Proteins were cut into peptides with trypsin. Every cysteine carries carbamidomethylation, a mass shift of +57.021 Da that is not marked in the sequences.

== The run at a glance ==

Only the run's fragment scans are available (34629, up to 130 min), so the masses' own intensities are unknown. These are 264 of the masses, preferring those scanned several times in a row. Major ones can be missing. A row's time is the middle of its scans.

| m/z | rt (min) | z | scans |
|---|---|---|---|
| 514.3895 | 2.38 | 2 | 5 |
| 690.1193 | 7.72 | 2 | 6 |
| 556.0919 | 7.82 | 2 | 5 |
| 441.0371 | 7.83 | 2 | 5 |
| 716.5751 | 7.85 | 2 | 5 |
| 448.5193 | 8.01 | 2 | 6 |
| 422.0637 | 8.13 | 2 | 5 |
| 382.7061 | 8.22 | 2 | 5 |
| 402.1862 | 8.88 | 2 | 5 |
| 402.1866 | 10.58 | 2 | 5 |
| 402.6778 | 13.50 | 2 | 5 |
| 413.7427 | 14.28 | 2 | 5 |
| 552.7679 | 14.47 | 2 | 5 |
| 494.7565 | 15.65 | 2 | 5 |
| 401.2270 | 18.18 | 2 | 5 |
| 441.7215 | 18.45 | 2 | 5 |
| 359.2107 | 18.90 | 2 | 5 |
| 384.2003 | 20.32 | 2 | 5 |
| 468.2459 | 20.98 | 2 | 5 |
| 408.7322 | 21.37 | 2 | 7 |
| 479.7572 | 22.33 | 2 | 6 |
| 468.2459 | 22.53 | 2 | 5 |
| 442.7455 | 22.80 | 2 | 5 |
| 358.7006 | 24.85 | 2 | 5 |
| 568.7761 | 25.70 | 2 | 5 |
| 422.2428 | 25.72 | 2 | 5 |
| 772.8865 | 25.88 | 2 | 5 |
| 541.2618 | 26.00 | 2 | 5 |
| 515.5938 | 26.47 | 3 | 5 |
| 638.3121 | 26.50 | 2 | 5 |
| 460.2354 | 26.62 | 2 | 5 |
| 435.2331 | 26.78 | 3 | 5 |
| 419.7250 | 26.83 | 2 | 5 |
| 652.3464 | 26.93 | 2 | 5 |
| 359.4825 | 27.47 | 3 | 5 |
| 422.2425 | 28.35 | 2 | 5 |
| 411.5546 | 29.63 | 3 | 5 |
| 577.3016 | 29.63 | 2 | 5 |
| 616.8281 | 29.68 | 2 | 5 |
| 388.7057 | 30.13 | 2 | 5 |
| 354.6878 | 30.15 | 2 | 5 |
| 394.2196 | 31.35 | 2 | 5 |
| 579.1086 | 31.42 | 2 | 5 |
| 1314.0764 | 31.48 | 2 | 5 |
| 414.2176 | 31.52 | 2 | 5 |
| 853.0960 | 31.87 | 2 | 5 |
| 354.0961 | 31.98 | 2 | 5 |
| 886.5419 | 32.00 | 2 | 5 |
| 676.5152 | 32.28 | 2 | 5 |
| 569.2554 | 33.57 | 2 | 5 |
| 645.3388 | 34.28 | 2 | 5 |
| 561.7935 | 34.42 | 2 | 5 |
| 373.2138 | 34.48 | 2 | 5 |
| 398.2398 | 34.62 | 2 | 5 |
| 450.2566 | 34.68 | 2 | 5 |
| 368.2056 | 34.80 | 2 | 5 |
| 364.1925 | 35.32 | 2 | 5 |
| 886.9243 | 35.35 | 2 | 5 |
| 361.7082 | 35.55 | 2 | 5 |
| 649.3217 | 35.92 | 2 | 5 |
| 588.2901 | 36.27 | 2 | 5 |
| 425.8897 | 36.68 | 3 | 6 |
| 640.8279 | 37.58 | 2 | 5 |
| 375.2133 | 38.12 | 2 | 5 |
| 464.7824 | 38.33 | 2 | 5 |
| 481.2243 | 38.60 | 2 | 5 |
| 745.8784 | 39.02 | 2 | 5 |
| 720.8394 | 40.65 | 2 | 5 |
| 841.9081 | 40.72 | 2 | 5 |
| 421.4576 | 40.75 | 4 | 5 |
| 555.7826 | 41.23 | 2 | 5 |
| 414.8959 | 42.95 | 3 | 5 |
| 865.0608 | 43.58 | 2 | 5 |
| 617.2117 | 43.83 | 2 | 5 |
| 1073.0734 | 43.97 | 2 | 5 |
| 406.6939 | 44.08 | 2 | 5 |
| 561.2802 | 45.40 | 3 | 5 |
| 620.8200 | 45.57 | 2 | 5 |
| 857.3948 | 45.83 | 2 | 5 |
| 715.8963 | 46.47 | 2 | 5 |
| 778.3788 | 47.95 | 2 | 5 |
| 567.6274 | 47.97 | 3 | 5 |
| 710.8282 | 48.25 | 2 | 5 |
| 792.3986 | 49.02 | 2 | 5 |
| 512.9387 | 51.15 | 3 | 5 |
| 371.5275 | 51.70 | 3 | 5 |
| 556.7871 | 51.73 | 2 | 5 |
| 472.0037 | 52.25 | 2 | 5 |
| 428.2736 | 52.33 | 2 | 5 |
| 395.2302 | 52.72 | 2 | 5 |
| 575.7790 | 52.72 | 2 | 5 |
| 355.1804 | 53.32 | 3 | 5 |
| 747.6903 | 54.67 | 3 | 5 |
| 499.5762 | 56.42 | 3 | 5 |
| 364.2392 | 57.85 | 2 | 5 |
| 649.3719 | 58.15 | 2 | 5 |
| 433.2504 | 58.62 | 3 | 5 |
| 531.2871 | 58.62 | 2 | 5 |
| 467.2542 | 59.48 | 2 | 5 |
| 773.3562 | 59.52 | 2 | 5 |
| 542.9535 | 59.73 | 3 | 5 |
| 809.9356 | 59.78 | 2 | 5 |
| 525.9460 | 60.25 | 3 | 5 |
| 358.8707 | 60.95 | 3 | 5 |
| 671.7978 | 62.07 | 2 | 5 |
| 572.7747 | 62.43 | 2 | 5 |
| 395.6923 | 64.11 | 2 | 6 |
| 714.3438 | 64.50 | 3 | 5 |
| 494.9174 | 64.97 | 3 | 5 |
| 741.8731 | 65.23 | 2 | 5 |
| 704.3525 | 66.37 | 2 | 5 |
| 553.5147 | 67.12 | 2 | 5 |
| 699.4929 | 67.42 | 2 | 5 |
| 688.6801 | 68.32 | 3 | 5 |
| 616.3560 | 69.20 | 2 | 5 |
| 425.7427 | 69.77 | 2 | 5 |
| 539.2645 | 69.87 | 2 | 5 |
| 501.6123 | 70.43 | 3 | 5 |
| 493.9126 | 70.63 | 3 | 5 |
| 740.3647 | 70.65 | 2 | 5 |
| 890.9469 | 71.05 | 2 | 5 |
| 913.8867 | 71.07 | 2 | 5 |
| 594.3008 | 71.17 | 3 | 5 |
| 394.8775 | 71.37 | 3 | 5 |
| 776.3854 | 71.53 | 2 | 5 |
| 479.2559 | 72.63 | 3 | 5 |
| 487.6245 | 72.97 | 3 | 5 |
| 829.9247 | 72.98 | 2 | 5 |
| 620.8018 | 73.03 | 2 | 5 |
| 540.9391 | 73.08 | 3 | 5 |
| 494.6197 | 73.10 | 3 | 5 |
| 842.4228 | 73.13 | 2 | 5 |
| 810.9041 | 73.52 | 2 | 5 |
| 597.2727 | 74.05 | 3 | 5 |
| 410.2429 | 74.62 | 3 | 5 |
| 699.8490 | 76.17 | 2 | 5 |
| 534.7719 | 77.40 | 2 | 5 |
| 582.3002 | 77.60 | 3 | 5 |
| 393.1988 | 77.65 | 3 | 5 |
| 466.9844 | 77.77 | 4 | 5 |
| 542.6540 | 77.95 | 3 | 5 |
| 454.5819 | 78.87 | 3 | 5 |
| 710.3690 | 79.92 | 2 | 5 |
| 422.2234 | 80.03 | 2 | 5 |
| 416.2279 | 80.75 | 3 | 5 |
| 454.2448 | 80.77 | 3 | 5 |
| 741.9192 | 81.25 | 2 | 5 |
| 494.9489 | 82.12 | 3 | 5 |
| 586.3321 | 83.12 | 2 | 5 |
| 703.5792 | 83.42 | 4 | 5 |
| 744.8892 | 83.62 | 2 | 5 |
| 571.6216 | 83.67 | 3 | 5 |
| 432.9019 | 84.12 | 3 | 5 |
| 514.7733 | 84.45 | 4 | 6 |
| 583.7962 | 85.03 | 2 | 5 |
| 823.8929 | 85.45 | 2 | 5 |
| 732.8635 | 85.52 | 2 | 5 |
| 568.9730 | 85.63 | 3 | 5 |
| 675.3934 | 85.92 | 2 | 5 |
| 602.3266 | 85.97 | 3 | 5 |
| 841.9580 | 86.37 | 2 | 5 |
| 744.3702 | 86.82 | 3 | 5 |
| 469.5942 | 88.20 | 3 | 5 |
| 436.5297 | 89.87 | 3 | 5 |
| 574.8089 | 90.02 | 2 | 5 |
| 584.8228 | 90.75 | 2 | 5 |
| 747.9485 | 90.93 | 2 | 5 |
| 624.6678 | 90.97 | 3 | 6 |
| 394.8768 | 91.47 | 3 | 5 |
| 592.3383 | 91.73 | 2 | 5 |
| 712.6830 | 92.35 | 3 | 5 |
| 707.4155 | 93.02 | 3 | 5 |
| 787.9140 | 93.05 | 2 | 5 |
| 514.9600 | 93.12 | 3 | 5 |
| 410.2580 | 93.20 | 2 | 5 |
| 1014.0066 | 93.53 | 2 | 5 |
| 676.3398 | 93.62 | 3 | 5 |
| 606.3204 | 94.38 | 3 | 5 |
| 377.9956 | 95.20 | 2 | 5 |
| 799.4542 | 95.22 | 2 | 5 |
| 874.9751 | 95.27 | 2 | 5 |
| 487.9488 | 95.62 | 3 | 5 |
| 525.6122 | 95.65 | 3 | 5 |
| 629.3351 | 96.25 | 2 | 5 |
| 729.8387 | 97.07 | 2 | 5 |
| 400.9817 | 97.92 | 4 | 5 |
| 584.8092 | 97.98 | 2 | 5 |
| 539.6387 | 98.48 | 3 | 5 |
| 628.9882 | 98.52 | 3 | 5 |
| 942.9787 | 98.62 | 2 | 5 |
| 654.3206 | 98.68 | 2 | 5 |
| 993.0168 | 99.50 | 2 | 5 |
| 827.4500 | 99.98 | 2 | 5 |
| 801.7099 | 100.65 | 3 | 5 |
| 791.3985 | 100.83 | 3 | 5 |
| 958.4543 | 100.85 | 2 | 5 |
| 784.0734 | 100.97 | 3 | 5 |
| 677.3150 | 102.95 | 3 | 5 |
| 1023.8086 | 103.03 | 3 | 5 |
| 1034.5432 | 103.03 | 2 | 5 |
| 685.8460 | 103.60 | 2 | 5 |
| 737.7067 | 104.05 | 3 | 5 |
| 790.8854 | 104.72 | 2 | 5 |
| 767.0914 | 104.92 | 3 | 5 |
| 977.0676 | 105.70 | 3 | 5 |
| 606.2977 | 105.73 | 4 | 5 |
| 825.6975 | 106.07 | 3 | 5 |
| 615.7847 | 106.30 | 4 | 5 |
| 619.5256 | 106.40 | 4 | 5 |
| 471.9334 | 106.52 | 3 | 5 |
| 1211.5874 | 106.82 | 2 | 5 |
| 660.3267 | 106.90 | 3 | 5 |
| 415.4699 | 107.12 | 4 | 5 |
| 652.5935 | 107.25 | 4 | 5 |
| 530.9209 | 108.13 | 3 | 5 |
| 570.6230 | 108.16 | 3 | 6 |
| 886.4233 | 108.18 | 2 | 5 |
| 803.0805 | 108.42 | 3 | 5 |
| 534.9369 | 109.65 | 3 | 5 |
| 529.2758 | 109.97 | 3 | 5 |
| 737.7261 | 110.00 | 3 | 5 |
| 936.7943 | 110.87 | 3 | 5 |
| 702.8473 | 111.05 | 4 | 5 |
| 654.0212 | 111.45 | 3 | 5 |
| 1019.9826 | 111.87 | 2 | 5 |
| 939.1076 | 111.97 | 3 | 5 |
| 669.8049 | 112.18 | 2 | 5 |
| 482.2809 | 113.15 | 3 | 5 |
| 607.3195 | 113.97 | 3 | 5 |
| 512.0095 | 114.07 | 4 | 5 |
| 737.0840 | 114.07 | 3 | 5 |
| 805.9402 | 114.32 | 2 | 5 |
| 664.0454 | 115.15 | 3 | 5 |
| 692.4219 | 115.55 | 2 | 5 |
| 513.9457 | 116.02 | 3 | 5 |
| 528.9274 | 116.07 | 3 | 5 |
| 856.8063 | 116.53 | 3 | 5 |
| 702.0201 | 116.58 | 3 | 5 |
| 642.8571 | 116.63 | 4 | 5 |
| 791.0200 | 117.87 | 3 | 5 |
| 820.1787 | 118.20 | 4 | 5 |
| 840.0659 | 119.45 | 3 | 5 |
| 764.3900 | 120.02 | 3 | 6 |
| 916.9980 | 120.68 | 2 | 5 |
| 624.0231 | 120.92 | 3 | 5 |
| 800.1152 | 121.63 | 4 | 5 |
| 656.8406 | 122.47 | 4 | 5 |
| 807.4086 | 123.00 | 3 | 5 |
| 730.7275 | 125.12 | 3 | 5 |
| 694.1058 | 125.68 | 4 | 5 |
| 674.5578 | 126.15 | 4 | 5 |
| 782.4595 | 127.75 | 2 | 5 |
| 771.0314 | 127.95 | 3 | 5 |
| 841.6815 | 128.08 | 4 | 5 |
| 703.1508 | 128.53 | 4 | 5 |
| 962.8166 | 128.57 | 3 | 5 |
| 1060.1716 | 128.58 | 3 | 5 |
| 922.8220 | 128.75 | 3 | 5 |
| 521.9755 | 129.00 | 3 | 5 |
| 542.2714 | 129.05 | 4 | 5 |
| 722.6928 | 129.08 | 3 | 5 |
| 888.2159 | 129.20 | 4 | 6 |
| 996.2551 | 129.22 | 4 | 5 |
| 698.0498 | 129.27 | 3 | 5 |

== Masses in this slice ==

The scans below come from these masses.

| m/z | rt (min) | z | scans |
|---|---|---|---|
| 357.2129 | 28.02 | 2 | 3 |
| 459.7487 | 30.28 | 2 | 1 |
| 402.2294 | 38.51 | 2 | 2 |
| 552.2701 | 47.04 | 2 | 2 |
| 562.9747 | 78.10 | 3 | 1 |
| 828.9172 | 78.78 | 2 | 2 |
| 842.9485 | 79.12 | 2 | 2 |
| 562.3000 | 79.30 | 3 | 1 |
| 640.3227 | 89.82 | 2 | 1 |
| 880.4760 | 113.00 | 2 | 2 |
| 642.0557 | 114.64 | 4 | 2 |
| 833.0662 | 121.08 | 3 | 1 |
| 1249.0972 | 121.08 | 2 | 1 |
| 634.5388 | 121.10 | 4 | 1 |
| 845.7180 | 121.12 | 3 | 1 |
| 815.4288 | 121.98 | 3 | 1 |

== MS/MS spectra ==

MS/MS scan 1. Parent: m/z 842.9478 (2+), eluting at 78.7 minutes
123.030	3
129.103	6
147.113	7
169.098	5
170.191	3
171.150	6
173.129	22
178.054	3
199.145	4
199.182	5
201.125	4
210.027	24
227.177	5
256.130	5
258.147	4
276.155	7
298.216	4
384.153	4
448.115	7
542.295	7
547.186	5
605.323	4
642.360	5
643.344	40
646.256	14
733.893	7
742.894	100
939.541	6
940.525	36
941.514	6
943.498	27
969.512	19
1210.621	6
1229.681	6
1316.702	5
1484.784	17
Interpreted peaks:
147.11: y1 +K
276.16: y2 +E
943.50: y8
1229.68: y11 +TGK
1316.70: y12 +S
1484.78: y14 +PA
742.89: y14^2
201.13: b2 +SI
129.10: y1-H2O
258.15: y2-H2O
733.89: y14-H2O^2
173.13: a2
169.10: PA internal
256.13: PAS internal
542.30: PASTGK internal
Proposed peptide: SIPASTGKPLGWVDEK [probable]

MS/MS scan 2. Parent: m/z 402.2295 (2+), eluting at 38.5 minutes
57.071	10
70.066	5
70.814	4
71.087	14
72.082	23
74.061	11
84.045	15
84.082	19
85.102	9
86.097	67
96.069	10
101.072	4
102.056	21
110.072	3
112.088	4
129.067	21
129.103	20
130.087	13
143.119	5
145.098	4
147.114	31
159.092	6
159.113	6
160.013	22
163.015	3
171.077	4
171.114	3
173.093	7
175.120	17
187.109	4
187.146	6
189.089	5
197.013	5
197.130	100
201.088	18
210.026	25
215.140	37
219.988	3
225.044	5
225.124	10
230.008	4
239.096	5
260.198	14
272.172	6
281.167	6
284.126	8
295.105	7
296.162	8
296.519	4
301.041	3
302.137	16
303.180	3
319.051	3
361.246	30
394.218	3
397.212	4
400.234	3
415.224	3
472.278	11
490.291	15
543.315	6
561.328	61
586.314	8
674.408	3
Interpreted peaks:
147.11: y1 +K
260.20: y2 +L
361.25: y3 +T
490.29: y4 +E
561.33: y5 +A
281.17: y5^2
674.41: y6 +I
129.10: y1-H2O
130.09: y1-NH3
472.28: y4-H2O
543.32: y5-H2O
225.12: b2-H2O
296.16: b3-H2O
102.06: a1
215.14: a2
284.13: AET-H2O internal
302.14: AET internal
74.06: immonium T
84.05: immonium E-H2O
84.08: immonium K-NH3
86.10: immonium L/I
Proposed peptide: EIAETLK [confident]

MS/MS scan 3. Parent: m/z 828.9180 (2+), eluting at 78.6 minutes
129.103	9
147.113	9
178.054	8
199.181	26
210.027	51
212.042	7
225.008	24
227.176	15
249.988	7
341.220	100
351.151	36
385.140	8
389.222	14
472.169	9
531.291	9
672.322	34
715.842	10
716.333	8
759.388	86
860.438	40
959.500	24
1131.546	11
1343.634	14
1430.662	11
Interpreted peaks:
531.29: y5
759.39: y7 +PM
860.44: y8 +T
959.50: y9 +V
1131.55: y11 +GD
1343.63: y13 +PD
672.32: y13^2
1430.66: y14 +S
715.84: y14^2
227.18: b2 +LI
199.18: a2
385.14: PDGD internal
Proposed peptide: LISPDGDVTPMGTTPR [probable]

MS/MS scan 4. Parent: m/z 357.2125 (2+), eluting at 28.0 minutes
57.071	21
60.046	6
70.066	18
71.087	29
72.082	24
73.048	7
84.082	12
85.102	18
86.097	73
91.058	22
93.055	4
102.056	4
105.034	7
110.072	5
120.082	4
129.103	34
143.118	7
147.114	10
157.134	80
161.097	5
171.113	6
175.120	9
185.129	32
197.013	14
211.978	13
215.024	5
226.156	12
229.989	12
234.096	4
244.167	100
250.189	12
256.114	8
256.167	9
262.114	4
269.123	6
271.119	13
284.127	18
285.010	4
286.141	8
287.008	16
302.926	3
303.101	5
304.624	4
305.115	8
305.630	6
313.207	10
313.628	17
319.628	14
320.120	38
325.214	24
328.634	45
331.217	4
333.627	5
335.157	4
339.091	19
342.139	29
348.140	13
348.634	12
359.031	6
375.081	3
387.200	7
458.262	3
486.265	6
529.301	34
Interpreted peaks:
147.11: y1 +K
244.17: y2 +P
458.26: y4 +VD
529.30: y5 +A
185.13: b2 +AL
256.17: b3 +A
129.10: y1-H2O
226.16: y2-H2O
157.13: a2
286.14: AVD internal
70.07: immonium P
72.08: immonium V
84.08: immonium K-NH3
86.10: immonium L/I
Proposed peptide: ALAVDPK [probable]

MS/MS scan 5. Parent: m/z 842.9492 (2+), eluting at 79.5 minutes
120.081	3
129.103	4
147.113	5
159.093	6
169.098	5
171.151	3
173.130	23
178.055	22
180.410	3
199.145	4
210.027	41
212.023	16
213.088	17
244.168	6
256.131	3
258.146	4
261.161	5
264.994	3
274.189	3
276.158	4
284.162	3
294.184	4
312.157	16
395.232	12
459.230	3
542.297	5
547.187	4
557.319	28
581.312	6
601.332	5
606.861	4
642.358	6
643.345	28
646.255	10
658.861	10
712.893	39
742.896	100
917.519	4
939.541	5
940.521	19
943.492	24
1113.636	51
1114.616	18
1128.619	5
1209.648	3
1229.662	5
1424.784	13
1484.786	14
The same precursor as scan 1. Recurring here: scan 1's y1, y2, y8, y11, y14 and y14^2.
Interpreted peaks:
147.11: y1 +K
276.16: y2 +E
943.49: y8
1128.62: y10 +GK
1229.66: y11 +T
1484.79: y14 +PAS
742.90: y14^2
129.10: y1-H2O
258.15: y2-H2O
173.13: a2
256.13: PAS internal
542.30: PASTGK internal
159.09: immonium W
Proposed peptide: SIPASTGKPLGWVDEK [probable]

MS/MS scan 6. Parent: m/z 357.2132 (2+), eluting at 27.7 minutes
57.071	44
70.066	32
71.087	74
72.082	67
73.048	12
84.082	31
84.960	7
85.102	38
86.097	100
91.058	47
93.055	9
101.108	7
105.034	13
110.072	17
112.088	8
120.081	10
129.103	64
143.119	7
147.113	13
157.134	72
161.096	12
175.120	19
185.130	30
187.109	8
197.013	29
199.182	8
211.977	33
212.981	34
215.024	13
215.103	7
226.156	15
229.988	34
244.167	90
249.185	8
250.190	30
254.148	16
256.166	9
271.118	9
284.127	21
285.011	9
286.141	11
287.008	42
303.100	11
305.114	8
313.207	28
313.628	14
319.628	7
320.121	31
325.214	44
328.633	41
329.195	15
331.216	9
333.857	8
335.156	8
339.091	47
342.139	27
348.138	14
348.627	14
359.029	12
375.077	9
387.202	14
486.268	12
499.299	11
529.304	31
Same precursor as scan 4 and at about the same time. The peaks in common include scan 4's b2, b3, y1, y2 and y5.
Interpreted peaks:
147.11: y1 +K
244.17: y2 +P
529.30: y5 +AVD
185.13: b2 +AL
256.17: b3 +A
129.10: y1-H2O
226.16: y2-H2O
157.13: a2
286.14: AVD internal
70.07: immonium P
72.08: immonium V
84.08: immonium K-NH3
86.10: immonium L/I
101.11: immonium K
Proposed peptide: ALAVDPK [likely] / ALGLDPK [unlikely]
More than one peptide fits the precursor and some of the fragments.

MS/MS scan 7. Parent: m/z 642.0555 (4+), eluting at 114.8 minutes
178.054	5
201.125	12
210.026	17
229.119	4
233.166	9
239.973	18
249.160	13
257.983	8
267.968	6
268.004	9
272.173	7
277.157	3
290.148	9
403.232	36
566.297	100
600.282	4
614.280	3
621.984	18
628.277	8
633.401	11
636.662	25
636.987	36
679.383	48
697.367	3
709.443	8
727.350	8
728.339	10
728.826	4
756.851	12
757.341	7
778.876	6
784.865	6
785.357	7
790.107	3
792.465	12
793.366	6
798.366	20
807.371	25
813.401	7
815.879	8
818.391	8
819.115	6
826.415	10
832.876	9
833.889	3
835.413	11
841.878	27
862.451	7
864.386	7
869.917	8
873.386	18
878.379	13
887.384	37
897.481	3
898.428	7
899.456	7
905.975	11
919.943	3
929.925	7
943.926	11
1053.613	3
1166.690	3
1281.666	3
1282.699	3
Interpreted peaks:
290.15: y2 +DR
403.23: y3 +I
566.30: y4 +Y
679.38: y5 +L
792.47: y6 +L
919.94: y15^2
628.28: b5
727.35: b6 +V
826.42: b7 +V
728.34: b12^2
756.85: b13^2 +G
807.37: b14^2 +T
887.38: b15^2 +C
943.93: b16^2 +L
798.37: b14-H2O^2
878.38: b15-H2O^2
233.17: a2
600.28: a5
201.13: ID-CO internal
229.12: ID internal
249.16: LY-CO internal
277.16: LY internal
Proposed peptide: IFDDHVVDRQDDGTCLLYIDR [confident]

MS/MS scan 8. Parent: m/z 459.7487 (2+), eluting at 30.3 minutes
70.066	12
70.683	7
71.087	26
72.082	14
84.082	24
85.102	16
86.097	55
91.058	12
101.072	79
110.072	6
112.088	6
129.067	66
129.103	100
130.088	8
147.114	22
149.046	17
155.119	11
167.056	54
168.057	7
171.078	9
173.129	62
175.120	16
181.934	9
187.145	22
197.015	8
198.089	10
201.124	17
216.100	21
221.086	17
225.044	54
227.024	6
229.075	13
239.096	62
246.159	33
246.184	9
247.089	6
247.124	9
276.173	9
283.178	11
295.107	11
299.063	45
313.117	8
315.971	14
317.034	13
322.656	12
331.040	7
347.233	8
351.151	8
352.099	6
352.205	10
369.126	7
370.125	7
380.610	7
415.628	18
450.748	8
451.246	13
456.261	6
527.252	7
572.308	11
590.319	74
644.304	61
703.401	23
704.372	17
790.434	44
Interpreted peaks:
147.11: y1 +K
246.18: y2 +V
347.23: y3 +T
590.32: y5 +EN
703.40: y6 +L
352.21: y6^2
790.43: y7 +S
129.07: b2 +GA
216.10: b3 +S
129.10: y1-H2O
130.09: y1-NH3
572.31: y5-H2O
198.09: b3-H2O
101.07: a2
450.75: prec-H2O^2
72.08: immonium V
84.08: immonium K-NH3
86.10: immonium L/I
Proposed peptide: GASLENTVK [confident]

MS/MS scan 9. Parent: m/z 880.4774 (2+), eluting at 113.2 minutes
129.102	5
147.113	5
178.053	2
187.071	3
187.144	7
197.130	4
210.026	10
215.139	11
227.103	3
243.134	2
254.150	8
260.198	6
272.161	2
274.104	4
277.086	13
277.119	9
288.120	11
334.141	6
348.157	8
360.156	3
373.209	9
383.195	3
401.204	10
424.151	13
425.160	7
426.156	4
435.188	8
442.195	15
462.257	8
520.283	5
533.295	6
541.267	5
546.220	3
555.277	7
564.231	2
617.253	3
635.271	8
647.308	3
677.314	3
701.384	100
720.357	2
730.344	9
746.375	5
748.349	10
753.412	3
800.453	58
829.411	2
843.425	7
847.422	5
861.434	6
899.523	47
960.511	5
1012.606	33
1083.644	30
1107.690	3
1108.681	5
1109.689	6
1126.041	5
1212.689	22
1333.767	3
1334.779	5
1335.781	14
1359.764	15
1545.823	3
Interpreted peaks:
147.11: y1 +K
260.20: y2 +I
462.26: y4 +SD
533.30: y5 +A
701.38: y7 +PA
800.45: y8 +V
899.52: y9 +V
1012.61: y10 +L
1083.64: y11 +A
1212.69: y12 +E
1359.76: y13 +F
1545.82: y15 +GE
215.14: b2 +LT
272.16: b3 +G
401.20: b4 +E
677.31: b6 +FE
748.35: b7 +A
861.43: b8 +L
960.51: b9 +V
129.10: y1-H2O
197.13: b2-H2O
254.15: b3-H2O
383.20: b4-H2O
730.34: b7-H2O
843.43: b8-H2O
187.14: a2
373.21: a4
720.36: a7
187.07: GE internal
274.10: ASD internal
277.12: EF internal
288.12: TGE internal
334.14: GEF internal
348.16: FEA internal
435.19: TGEF internal
442.20: PAASD internal
555.28: PAASDI internal
Proposed peptide: LTGEFEALVVPAASDIK [confident]

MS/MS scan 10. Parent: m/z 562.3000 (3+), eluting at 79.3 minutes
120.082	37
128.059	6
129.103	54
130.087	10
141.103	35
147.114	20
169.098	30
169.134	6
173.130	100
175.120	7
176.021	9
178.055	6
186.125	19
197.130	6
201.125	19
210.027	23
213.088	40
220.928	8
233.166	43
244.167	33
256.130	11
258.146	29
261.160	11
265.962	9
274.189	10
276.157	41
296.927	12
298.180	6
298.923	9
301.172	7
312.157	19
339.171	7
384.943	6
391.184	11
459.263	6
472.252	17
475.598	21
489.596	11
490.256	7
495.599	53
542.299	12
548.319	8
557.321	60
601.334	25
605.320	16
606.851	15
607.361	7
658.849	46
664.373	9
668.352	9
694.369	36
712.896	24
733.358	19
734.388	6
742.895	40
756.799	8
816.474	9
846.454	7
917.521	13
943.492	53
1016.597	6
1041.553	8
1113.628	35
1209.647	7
Same neutral mass as scan 1, at another charge. The peaks in common include scan 1's b2, y1, y2, y8 and y14^2.
Interpreted peaks:
147.11: y1 +K
276.16: y2 +E
391.18: y3 +D
490.26: y4 +V
733.36: y6 +GW
943.49: y8 +PL
472.25: y8^2
658.85: y12^2
694.37: y13^2 +A
742.90: y14^2 +P
495.60: y14^3
201.13: b2 +SI
298.18: b3 +P
129.10: y1-H2O
130.09: y1-NH3
258.15: y2-H2O
734.39: y14-NH3^2
173.13: a2
256.13: PAS internal
542.30: PASTGK internal
Proposed peptide: SIPASTGKPLGWVDEK [confident]

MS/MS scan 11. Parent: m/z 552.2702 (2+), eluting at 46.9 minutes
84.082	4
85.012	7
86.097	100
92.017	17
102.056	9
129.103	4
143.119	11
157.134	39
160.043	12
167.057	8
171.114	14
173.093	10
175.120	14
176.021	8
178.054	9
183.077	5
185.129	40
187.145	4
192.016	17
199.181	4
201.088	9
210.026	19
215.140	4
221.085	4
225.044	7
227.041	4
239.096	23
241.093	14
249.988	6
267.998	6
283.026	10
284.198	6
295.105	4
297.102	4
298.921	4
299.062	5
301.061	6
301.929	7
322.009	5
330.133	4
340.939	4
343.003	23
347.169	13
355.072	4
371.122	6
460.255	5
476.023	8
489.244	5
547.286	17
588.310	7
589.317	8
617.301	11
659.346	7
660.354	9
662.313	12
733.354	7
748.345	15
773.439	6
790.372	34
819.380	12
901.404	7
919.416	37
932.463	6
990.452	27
Interpreted peaks:
175.12: y1 +R
347.17: y3 +GD
460.26: y4 +L
547.29: y5 +S
662.31: y6 +D
733.35: y7 +A
790.37: y8 +G
919.42: y9 +E
990.45: y10 +A
185.13: b2 +IA
901.40: y9-H2O
157.13: a2
143.12: LG-CO internal
171.11: LG internal
173.09: AE-CO internal
183.08: AE-H2O internal
201.09: AE internal
86.10: immonium L/I
102.06: immonium E
Proposed peptide: IAEGADSLGDR [confident]

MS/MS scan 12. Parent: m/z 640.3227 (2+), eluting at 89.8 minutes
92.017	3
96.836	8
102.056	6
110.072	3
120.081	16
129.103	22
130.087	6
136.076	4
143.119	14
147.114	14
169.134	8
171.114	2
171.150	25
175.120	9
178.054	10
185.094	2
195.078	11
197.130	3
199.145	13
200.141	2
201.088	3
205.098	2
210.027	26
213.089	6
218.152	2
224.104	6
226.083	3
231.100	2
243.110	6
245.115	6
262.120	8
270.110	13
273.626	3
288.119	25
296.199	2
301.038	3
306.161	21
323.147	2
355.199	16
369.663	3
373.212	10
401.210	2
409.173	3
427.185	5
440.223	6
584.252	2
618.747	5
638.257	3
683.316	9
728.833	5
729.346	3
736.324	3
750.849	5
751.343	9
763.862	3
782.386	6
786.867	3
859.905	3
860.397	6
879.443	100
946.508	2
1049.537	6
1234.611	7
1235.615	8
Interpreted peaks: no ion series assigned
Proposed peptide: unidentified

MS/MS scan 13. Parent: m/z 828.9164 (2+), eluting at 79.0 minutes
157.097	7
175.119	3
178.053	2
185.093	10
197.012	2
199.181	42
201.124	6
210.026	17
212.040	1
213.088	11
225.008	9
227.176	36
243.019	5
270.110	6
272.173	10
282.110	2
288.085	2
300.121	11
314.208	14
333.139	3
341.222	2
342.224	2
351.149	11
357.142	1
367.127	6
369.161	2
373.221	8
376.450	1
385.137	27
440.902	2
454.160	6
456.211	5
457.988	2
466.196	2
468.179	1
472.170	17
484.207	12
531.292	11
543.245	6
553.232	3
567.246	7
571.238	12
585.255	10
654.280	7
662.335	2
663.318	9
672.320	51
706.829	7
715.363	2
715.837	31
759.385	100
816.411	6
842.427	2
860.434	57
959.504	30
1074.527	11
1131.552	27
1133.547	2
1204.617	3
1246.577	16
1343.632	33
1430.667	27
The same precursor as scan 3 and at about the same time. The peaks in common include that scan's y7, y8, y9, y11, y13, y13^2, y14 and y14^2.
Interpreted peaks:
175.12: y1 +R
272.17: y2 +P
373.22: y3 +T
531.29: y5 +GT
662.34: y6 +M
759.39: y7 +P
860.43: y8 +T
959.50: y9 +V
1074.53: y10 +D
1131.55: y11 +G
1246.58: y12 +D
1343.63: y13 +P
672.32: y13^2
1430.67: y14 +S
715.84: y14^2
227.18: b2 +LI
314.21: b3 +S
842.43: y8-H2O
663.32: y13-H2O^2
706.83: y14-H2O^2
199.18: a2
157.10: SP-CO internal
185.09: SP internal
201.12: IS internal
213.09: PD internal
270.11: PDG internal
282.11: SPD-H2O internal
288.09: DGD internal
300.12: SPD internal
357.14: SPDG internal
385.14: PDGD internal
484.21: PDGDV internal
585.26: PDGDVT internal
Proposed peptide: LISPDGDVTPMGTTPR [confident]

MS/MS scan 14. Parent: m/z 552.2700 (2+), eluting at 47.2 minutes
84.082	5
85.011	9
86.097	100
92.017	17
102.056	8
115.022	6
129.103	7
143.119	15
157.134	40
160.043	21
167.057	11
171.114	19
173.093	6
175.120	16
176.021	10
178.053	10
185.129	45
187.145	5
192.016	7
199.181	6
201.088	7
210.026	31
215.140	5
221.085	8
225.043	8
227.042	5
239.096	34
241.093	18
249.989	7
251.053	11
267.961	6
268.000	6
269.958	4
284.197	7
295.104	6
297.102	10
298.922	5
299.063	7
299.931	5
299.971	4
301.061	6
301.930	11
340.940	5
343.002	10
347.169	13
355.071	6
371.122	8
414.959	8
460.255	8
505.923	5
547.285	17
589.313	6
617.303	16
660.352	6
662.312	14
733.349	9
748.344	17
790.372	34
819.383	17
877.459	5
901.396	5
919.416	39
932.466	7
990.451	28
Same precursor as scan 11 and at about the same time. Shared peaks include that scan's y3, y4, y5, y6, y7, y8, y9 and y10.
Interpreted peaks:
175.12: y1 +R
347.17: y3 +GD
460.26: y4 +L
547.29: y5 +S
662.31: y6 +D
733.35: y7 +A
790.37: y8 +G
919.42: y9 +E
990.45: y10 +A
185.13: b2 +IA
901.40: y9-H2O
157.13: a2
143.12: LG-CO internal
171.11: LG internal
173.09: AE-CO internal
201.09: AE internal
86.10: immonium L/I
102.06: immonium E
Proposed peptide: IAEGADSLGDR [confident]

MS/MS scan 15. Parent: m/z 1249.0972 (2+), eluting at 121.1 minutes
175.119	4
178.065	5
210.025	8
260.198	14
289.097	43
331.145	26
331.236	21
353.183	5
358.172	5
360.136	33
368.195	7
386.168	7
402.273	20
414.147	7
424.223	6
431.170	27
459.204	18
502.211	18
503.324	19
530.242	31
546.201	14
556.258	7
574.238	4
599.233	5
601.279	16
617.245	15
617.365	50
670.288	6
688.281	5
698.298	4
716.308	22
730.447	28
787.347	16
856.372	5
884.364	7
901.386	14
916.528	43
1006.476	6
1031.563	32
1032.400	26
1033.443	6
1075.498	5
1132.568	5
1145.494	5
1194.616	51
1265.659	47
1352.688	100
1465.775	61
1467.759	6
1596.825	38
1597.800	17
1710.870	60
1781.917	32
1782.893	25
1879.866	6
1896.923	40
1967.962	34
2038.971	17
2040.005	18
Interpreted peaks:
260.20: y2 +LK
331.24: y3 +A
402.27: y4 +A
503.32: y5 +T
617.37: y6 +N
730.45: y7 +L
916.53: y8 +W
1031.56: y9 +D
1194.62: y10 +Y
1265.66: y11 +A
1352.69: y12 +S
1465.78: y13 +L
1596.83: y14 +M
1710.87: y15 +N
1896.92: y17 +DA
1967.96: y18 +A
331.15: b3 +VAC
459.20: b4 +Q
530.24: b5 +A
601.28: b6 +A
716.31: b7 +D
787.35: b8 +A
901.39: b9 +N
698.30: b7-H2O
884.36: b9-NH3
289.10: CQ internal
358.17: NTAA internal
360.14: ACQ internal
386.17: QAAD internal
431.17: ACQA internal
Proposed peptide: VACQAADANMLSAYDWLNTAALK [confident]

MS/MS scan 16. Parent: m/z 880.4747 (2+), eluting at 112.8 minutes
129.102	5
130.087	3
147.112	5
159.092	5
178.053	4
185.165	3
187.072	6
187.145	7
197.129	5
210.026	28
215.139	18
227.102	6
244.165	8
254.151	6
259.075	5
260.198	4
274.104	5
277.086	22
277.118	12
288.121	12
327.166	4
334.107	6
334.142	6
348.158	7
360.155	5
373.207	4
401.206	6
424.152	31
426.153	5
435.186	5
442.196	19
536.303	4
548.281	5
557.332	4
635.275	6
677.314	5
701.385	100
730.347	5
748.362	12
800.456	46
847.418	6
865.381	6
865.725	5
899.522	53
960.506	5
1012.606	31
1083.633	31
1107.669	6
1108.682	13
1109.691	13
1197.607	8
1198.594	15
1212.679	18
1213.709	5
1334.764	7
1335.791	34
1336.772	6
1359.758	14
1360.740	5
Same precursor as scan 9 and at about the same time. Recurring here: scan 9's y2, y7, y8, y9, y10, y11, y12 and y13.
Interpreted peaks:
147.11: y1 +K
260.20: y2 +I
701.39: y7
800.46: y8 +V
899.52: y9 +V
1012.61: y10 +L
1083.63: y11 +A
1212.68: y12 +E
1359.76: y13 +F
215.14: b2 +LT
401.21: b4 +GE
548.28: b5 +F
677.31: b6 +E
748.36: b7 +A
960.51: b9 +LV
129.10: y1-H2O
130.09: y1-NH3
197.13: b2-H2O
254.15: b3-H2O
730.35: b7-H2O
187.15: a2
244.17: a3
373.21: a4
187.07: GE internal
274.10: ASD internal
277.12: EF internal
288.12: TGE internal
327.17: PAAS internal
334.14: GEF internal
348.16: FEA internal
435.19: TGEF internal
442.20: PAASD internal
Proposed peptide: LTGEFEALVVPAASDIK [confident]

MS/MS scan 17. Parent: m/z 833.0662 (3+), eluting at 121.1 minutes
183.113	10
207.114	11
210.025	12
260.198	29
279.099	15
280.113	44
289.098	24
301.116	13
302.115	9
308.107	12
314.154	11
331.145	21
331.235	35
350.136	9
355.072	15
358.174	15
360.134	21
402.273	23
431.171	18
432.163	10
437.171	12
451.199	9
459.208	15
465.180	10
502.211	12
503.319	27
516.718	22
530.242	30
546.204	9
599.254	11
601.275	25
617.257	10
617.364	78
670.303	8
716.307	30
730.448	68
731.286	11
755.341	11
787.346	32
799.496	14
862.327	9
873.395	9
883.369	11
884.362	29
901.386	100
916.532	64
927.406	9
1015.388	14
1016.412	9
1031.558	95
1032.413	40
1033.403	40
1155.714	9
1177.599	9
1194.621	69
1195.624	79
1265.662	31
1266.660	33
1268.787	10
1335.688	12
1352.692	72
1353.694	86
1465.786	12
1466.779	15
The same neutral mass as scan 15, at another charge and at about the same time. Shared peaks include that scan's y6, y7, y8, y9, y10, y11, y12 and y13.
Interpreted peaks:
260.20: y2 +LK
331.24: y3 +A
402.27: y4 +A
503.32: y5 +T
617.36: y6 +N
730.45: y7 +L
916.53: y8 +W
1031.56: y9 +D
1194.62: y10 +Y
1265.66: y11 +A
1352.69: y12 +S
1465.79: y13 +L
331.15: b3 +VAC
459.21: b4 +Q
530.24: b5 +A
601.28: b6 +A
716.31: b7 +D
787.35: b8 +A
901.39: b9 +N
1177.60: y10-NH3
883.37: b9-H2O
884.36: b9-NH3
873.40: a9
279.10: YD internal
289.10: CQ internal
301.12: DAN internal
302.12: DW internal
350.14: AYD internal
358.17: NTAA internal
360.13: ACQ internal
431.17: ACQA internal
437.17: SAYD internal
465.18: YDW internal
1195.62: y10 13C
1266.66: y11 13C
1353.69: y12 13C
1466.78: y13 13C
Proposed peptide: VACQAADANMLSAYDWLNTAALK [confident]

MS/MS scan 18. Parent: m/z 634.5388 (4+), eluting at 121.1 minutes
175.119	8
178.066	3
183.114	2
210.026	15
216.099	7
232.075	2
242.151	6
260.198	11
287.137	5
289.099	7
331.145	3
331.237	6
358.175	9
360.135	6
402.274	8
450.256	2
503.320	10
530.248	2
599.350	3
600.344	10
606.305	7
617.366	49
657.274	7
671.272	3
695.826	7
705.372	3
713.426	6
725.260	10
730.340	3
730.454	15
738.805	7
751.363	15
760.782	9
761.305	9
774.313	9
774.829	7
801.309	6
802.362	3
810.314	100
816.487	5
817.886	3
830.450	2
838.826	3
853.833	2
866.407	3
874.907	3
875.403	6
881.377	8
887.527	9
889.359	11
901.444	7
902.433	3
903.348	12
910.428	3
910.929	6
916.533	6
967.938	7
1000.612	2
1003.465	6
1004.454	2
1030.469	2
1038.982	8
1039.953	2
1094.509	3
Against scan 15, this peptide measures about 37.95 Da heavier. Shared peaks include scan 15's b5, y2, y3, y4, y5, y6, y7 and y8.
Interpreted peaks:
260.20: y2 +LK
331.24: y3 +A
402.27: y4 +A
503.32: y5 +T
617.37: y6 +N
730.45: y7 +L
916.53: y8 +W
695.83: y12^2
817.89: y14^2 +ML
874.91: y15^2 +N
910.43: y16^2 +A
967.94: y17^2 +D
1003.47: y18^2 +A
1038.98: y19^2 +A
331.15: b3 +VAC
530.25: b5 +QA
599.35: y6-H2O
600.34: y6-NH3
713.43: y7-NH3
450.26: y8-NH3^2
866.41: y15-NH3^2
1030.47: y19-NH3^2
1094.51: y20-NH3^2
287.14: NTA internal
358.18: NTAA internal
360.14: ACQ internal
875.40: y15^2 13C
910.93: y16^2 13C
Proposed peptide: VACQAADANMLSAYDWLNTAALK with a calcium ion in place of two protons (+37.947 Da) (unlocalised) [probable]

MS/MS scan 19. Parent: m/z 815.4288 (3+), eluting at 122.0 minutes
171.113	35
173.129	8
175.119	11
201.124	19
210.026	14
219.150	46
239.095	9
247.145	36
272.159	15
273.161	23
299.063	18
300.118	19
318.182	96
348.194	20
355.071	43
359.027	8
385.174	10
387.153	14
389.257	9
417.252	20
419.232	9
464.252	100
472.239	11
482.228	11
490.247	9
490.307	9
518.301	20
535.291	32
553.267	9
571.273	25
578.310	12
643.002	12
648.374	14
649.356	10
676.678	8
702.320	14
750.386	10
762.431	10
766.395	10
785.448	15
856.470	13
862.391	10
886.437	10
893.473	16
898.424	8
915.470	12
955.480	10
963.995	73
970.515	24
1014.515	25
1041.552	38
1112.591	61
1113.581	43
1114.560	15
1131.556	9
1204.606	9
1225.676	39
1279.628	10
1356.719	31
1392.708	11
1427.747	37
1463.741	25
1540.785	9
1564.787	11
Interpreted peaks:
464.25: y4
535.29: y5 +A
648.37: y6 +L
856.47: y8 +AH
970.52: y9 +N
1041.55: y10 +A
1112.59: y11 +A
1225.68: y12 +L
1356.72: y13 +M
1427.75: y14 +A
915.47: y18^2
964.00: y19^2 +P
1014.52: y20^2 +T
171.11: b2 +GI
318.18: b3 +F
417.25: b4 +V
518.30: b5 +T
886.44: b9-H2O
389.26: a4
490.31: a5
173.13: VT-CO internal
201.12: VT internal
219.15: FV-CO internal
247.15: FV internal
272.16: SLA internal
300.12: PSD internal
348.19: FVT internal
387.15: PSDS internal
571.27: PSDSLA internal
Proposed peptide: GIFVTPSDSLAMLAANAHLAPGYK [confident]

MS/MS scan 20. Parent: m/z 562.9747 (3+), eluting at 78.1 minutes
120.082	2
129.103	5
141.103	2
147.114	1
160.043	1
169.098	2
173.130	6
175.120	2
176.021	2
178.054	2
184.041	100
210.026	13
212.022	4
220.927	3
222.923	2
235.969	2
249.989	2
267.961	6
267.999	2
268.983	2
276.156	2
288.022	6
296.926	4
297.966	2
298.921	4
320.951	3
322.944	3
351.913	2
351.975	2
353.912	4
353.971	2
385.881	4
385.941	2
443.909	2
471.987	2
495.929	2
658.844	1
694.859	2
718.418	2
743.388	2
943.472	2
Interpreted peaks:
147.11: y1 +K
276.16: y2 +E
943.47: y8
658.84: y12^2
129.10: y1-H2O
173.13: a2
Proposed peptide: SIPASTGKPLGWVDEK picked at isotope +2 [possible]

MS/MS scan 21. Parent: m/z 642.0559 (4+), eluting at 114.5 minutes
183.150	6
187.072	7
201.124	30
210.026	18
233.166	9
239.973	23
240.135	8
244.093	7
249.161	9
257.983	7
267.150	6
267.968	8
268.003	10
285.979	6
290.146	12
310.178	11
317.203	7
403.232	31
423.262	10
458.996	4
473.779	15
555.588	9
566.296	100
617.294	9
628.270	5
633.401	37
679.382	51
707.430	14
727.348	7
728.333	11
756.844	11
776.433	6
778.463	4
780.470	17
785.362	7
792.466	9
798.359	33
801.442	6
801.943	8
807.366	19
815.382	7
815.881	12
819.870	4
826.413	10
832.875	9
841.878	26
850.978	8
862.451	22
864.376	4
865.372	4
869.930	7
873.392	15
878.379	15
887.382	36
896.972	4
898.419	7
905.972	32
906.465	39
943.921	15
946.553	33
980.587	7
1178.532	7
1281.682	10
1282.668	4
The same precursor as scan 7 and at about the same time. Recurring here: scan 7's b14^2, b15^2, b16^2, y2, y3, y4, y5 and y6.
Interpreted peaks:
290.15: y2 +DR
403.23: y3 +I
566.30: y4 +Y
679.38: y5 +L
792.47: y6 +L
628.27: b5
727.35: b6 +V
826.41: b7 +V
728.33: b12^2
756.84: b13^2 +G
807.37: b14^2 +T
887.38: b15^2 +C
943.92: b16^2 +L
798.36: b14-H2O^2
878.38: b15-H2O^2
233.17: a2
Proposed peptide: IFDDHVVDRQDDGTCLLYIDR [confident]

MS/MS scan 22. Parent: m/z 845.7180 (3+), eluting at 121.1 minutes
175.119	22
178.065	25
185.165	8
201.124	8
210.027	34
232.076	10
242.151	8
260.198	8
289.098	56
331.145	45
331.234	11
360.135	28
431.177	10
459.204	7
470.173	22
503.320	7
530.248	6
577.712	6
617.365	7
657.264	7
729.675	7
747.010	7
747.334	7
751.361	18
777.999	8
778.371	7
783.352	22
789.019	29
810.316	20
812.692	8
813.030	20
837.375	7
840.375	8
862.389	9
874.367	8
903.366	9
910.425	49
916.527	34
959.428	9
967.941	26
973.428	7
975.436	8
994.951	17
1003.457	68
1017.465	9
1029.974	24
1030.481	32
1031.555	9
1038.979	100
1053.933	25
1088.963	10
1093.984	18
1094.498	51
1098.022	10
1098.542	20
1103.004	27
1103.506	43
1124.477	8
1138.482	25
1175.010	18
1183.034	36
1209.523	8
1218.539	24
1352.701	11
Relative to scan 15, this peptide measures about 37.95 Da heavier. Shared peaks include that scan's b5, y2, y3, y5, y6, y8, y9 and y12.
Interpreted peaks:
260.20: y2 +LK
331.23: y3 +A
503.32: y5 +TA
617.37: y6 +N
916.53: y8 +WL
1031.56: y9 +D
1352.70: y12 +SAY
967.94: y17^2
1003.46: y18^2 +A
1038.98: y19^2 +A
1103.00: y20^2 +Q
1183.03: y21^2 +C
789.02: y21^3
1218.54: y22^2 +A
331.15: b3 +VAC
459.20: b4 +Q
530.25: b5 +A
959.43: y17-NH3^2
994.95: y18-NH3^2
1029.97: y19-H2O^2
1030.48: y19-NH3^2
1093.98: y20-H2O^2
1094.50: y20-NH3^2
1209.52: y22-H2O^2
201.12: LS internal
232.08: AC internal
289.10: CQ internal
360.14: ACQ internal
1103.51: y20^2 13C
Proposed peptide: VACQAADANMLSAYDWLNTAALK with a potassium ion in place of a proton (+37.956 Da) (unlocalised) [probable]

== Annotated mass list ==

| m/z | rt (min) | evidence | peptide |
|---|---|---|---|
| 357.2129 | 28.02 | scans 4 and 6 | ALAVDPK |
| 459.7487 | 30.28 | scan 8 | GASLENTVK |
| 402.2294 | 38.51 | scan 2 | EIAETLK |
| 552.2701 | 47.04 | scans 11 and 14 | IAEGADSLGDR |
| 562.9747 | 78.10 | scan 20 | SIPASTGKPLGWVDEK picked at isotope +2 (uncertain) |
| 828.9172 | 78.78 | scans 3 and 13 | LISPDGDVTPMGTTPR |
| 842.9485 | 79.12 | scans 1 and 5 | SIPASTGKPLGWVDEK |
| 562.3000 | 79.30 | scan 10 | SIPASTGKPLGWVDEK |
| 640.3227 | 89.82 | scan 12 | no label |
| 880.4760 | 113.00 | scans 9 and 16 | LTGEFEALVVPAASDIK |
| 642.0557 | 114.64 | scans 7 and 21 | IFDDHVVDRQDDGTCLLYIDR |
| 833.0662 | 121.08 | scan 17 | VACQAADANMLSAYDWLNTAALK |
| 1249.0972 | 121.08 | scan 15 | VACQAADANMLSAYDWLNTAALK |
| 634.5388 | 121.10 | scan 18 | VACQAADANMLSAYDWLNTAALK with a calcium ion in place of two protons (+37.947 Da); the site is not settled |
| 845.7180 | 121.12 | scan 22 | VACQAADANMLSAYDWLNTAALK plus a potassium ion in place of a proton (+37.956 Da), site not determined |
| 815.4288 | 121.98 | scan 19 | GIFVTPSDSLAMLAANAHLAPGYK |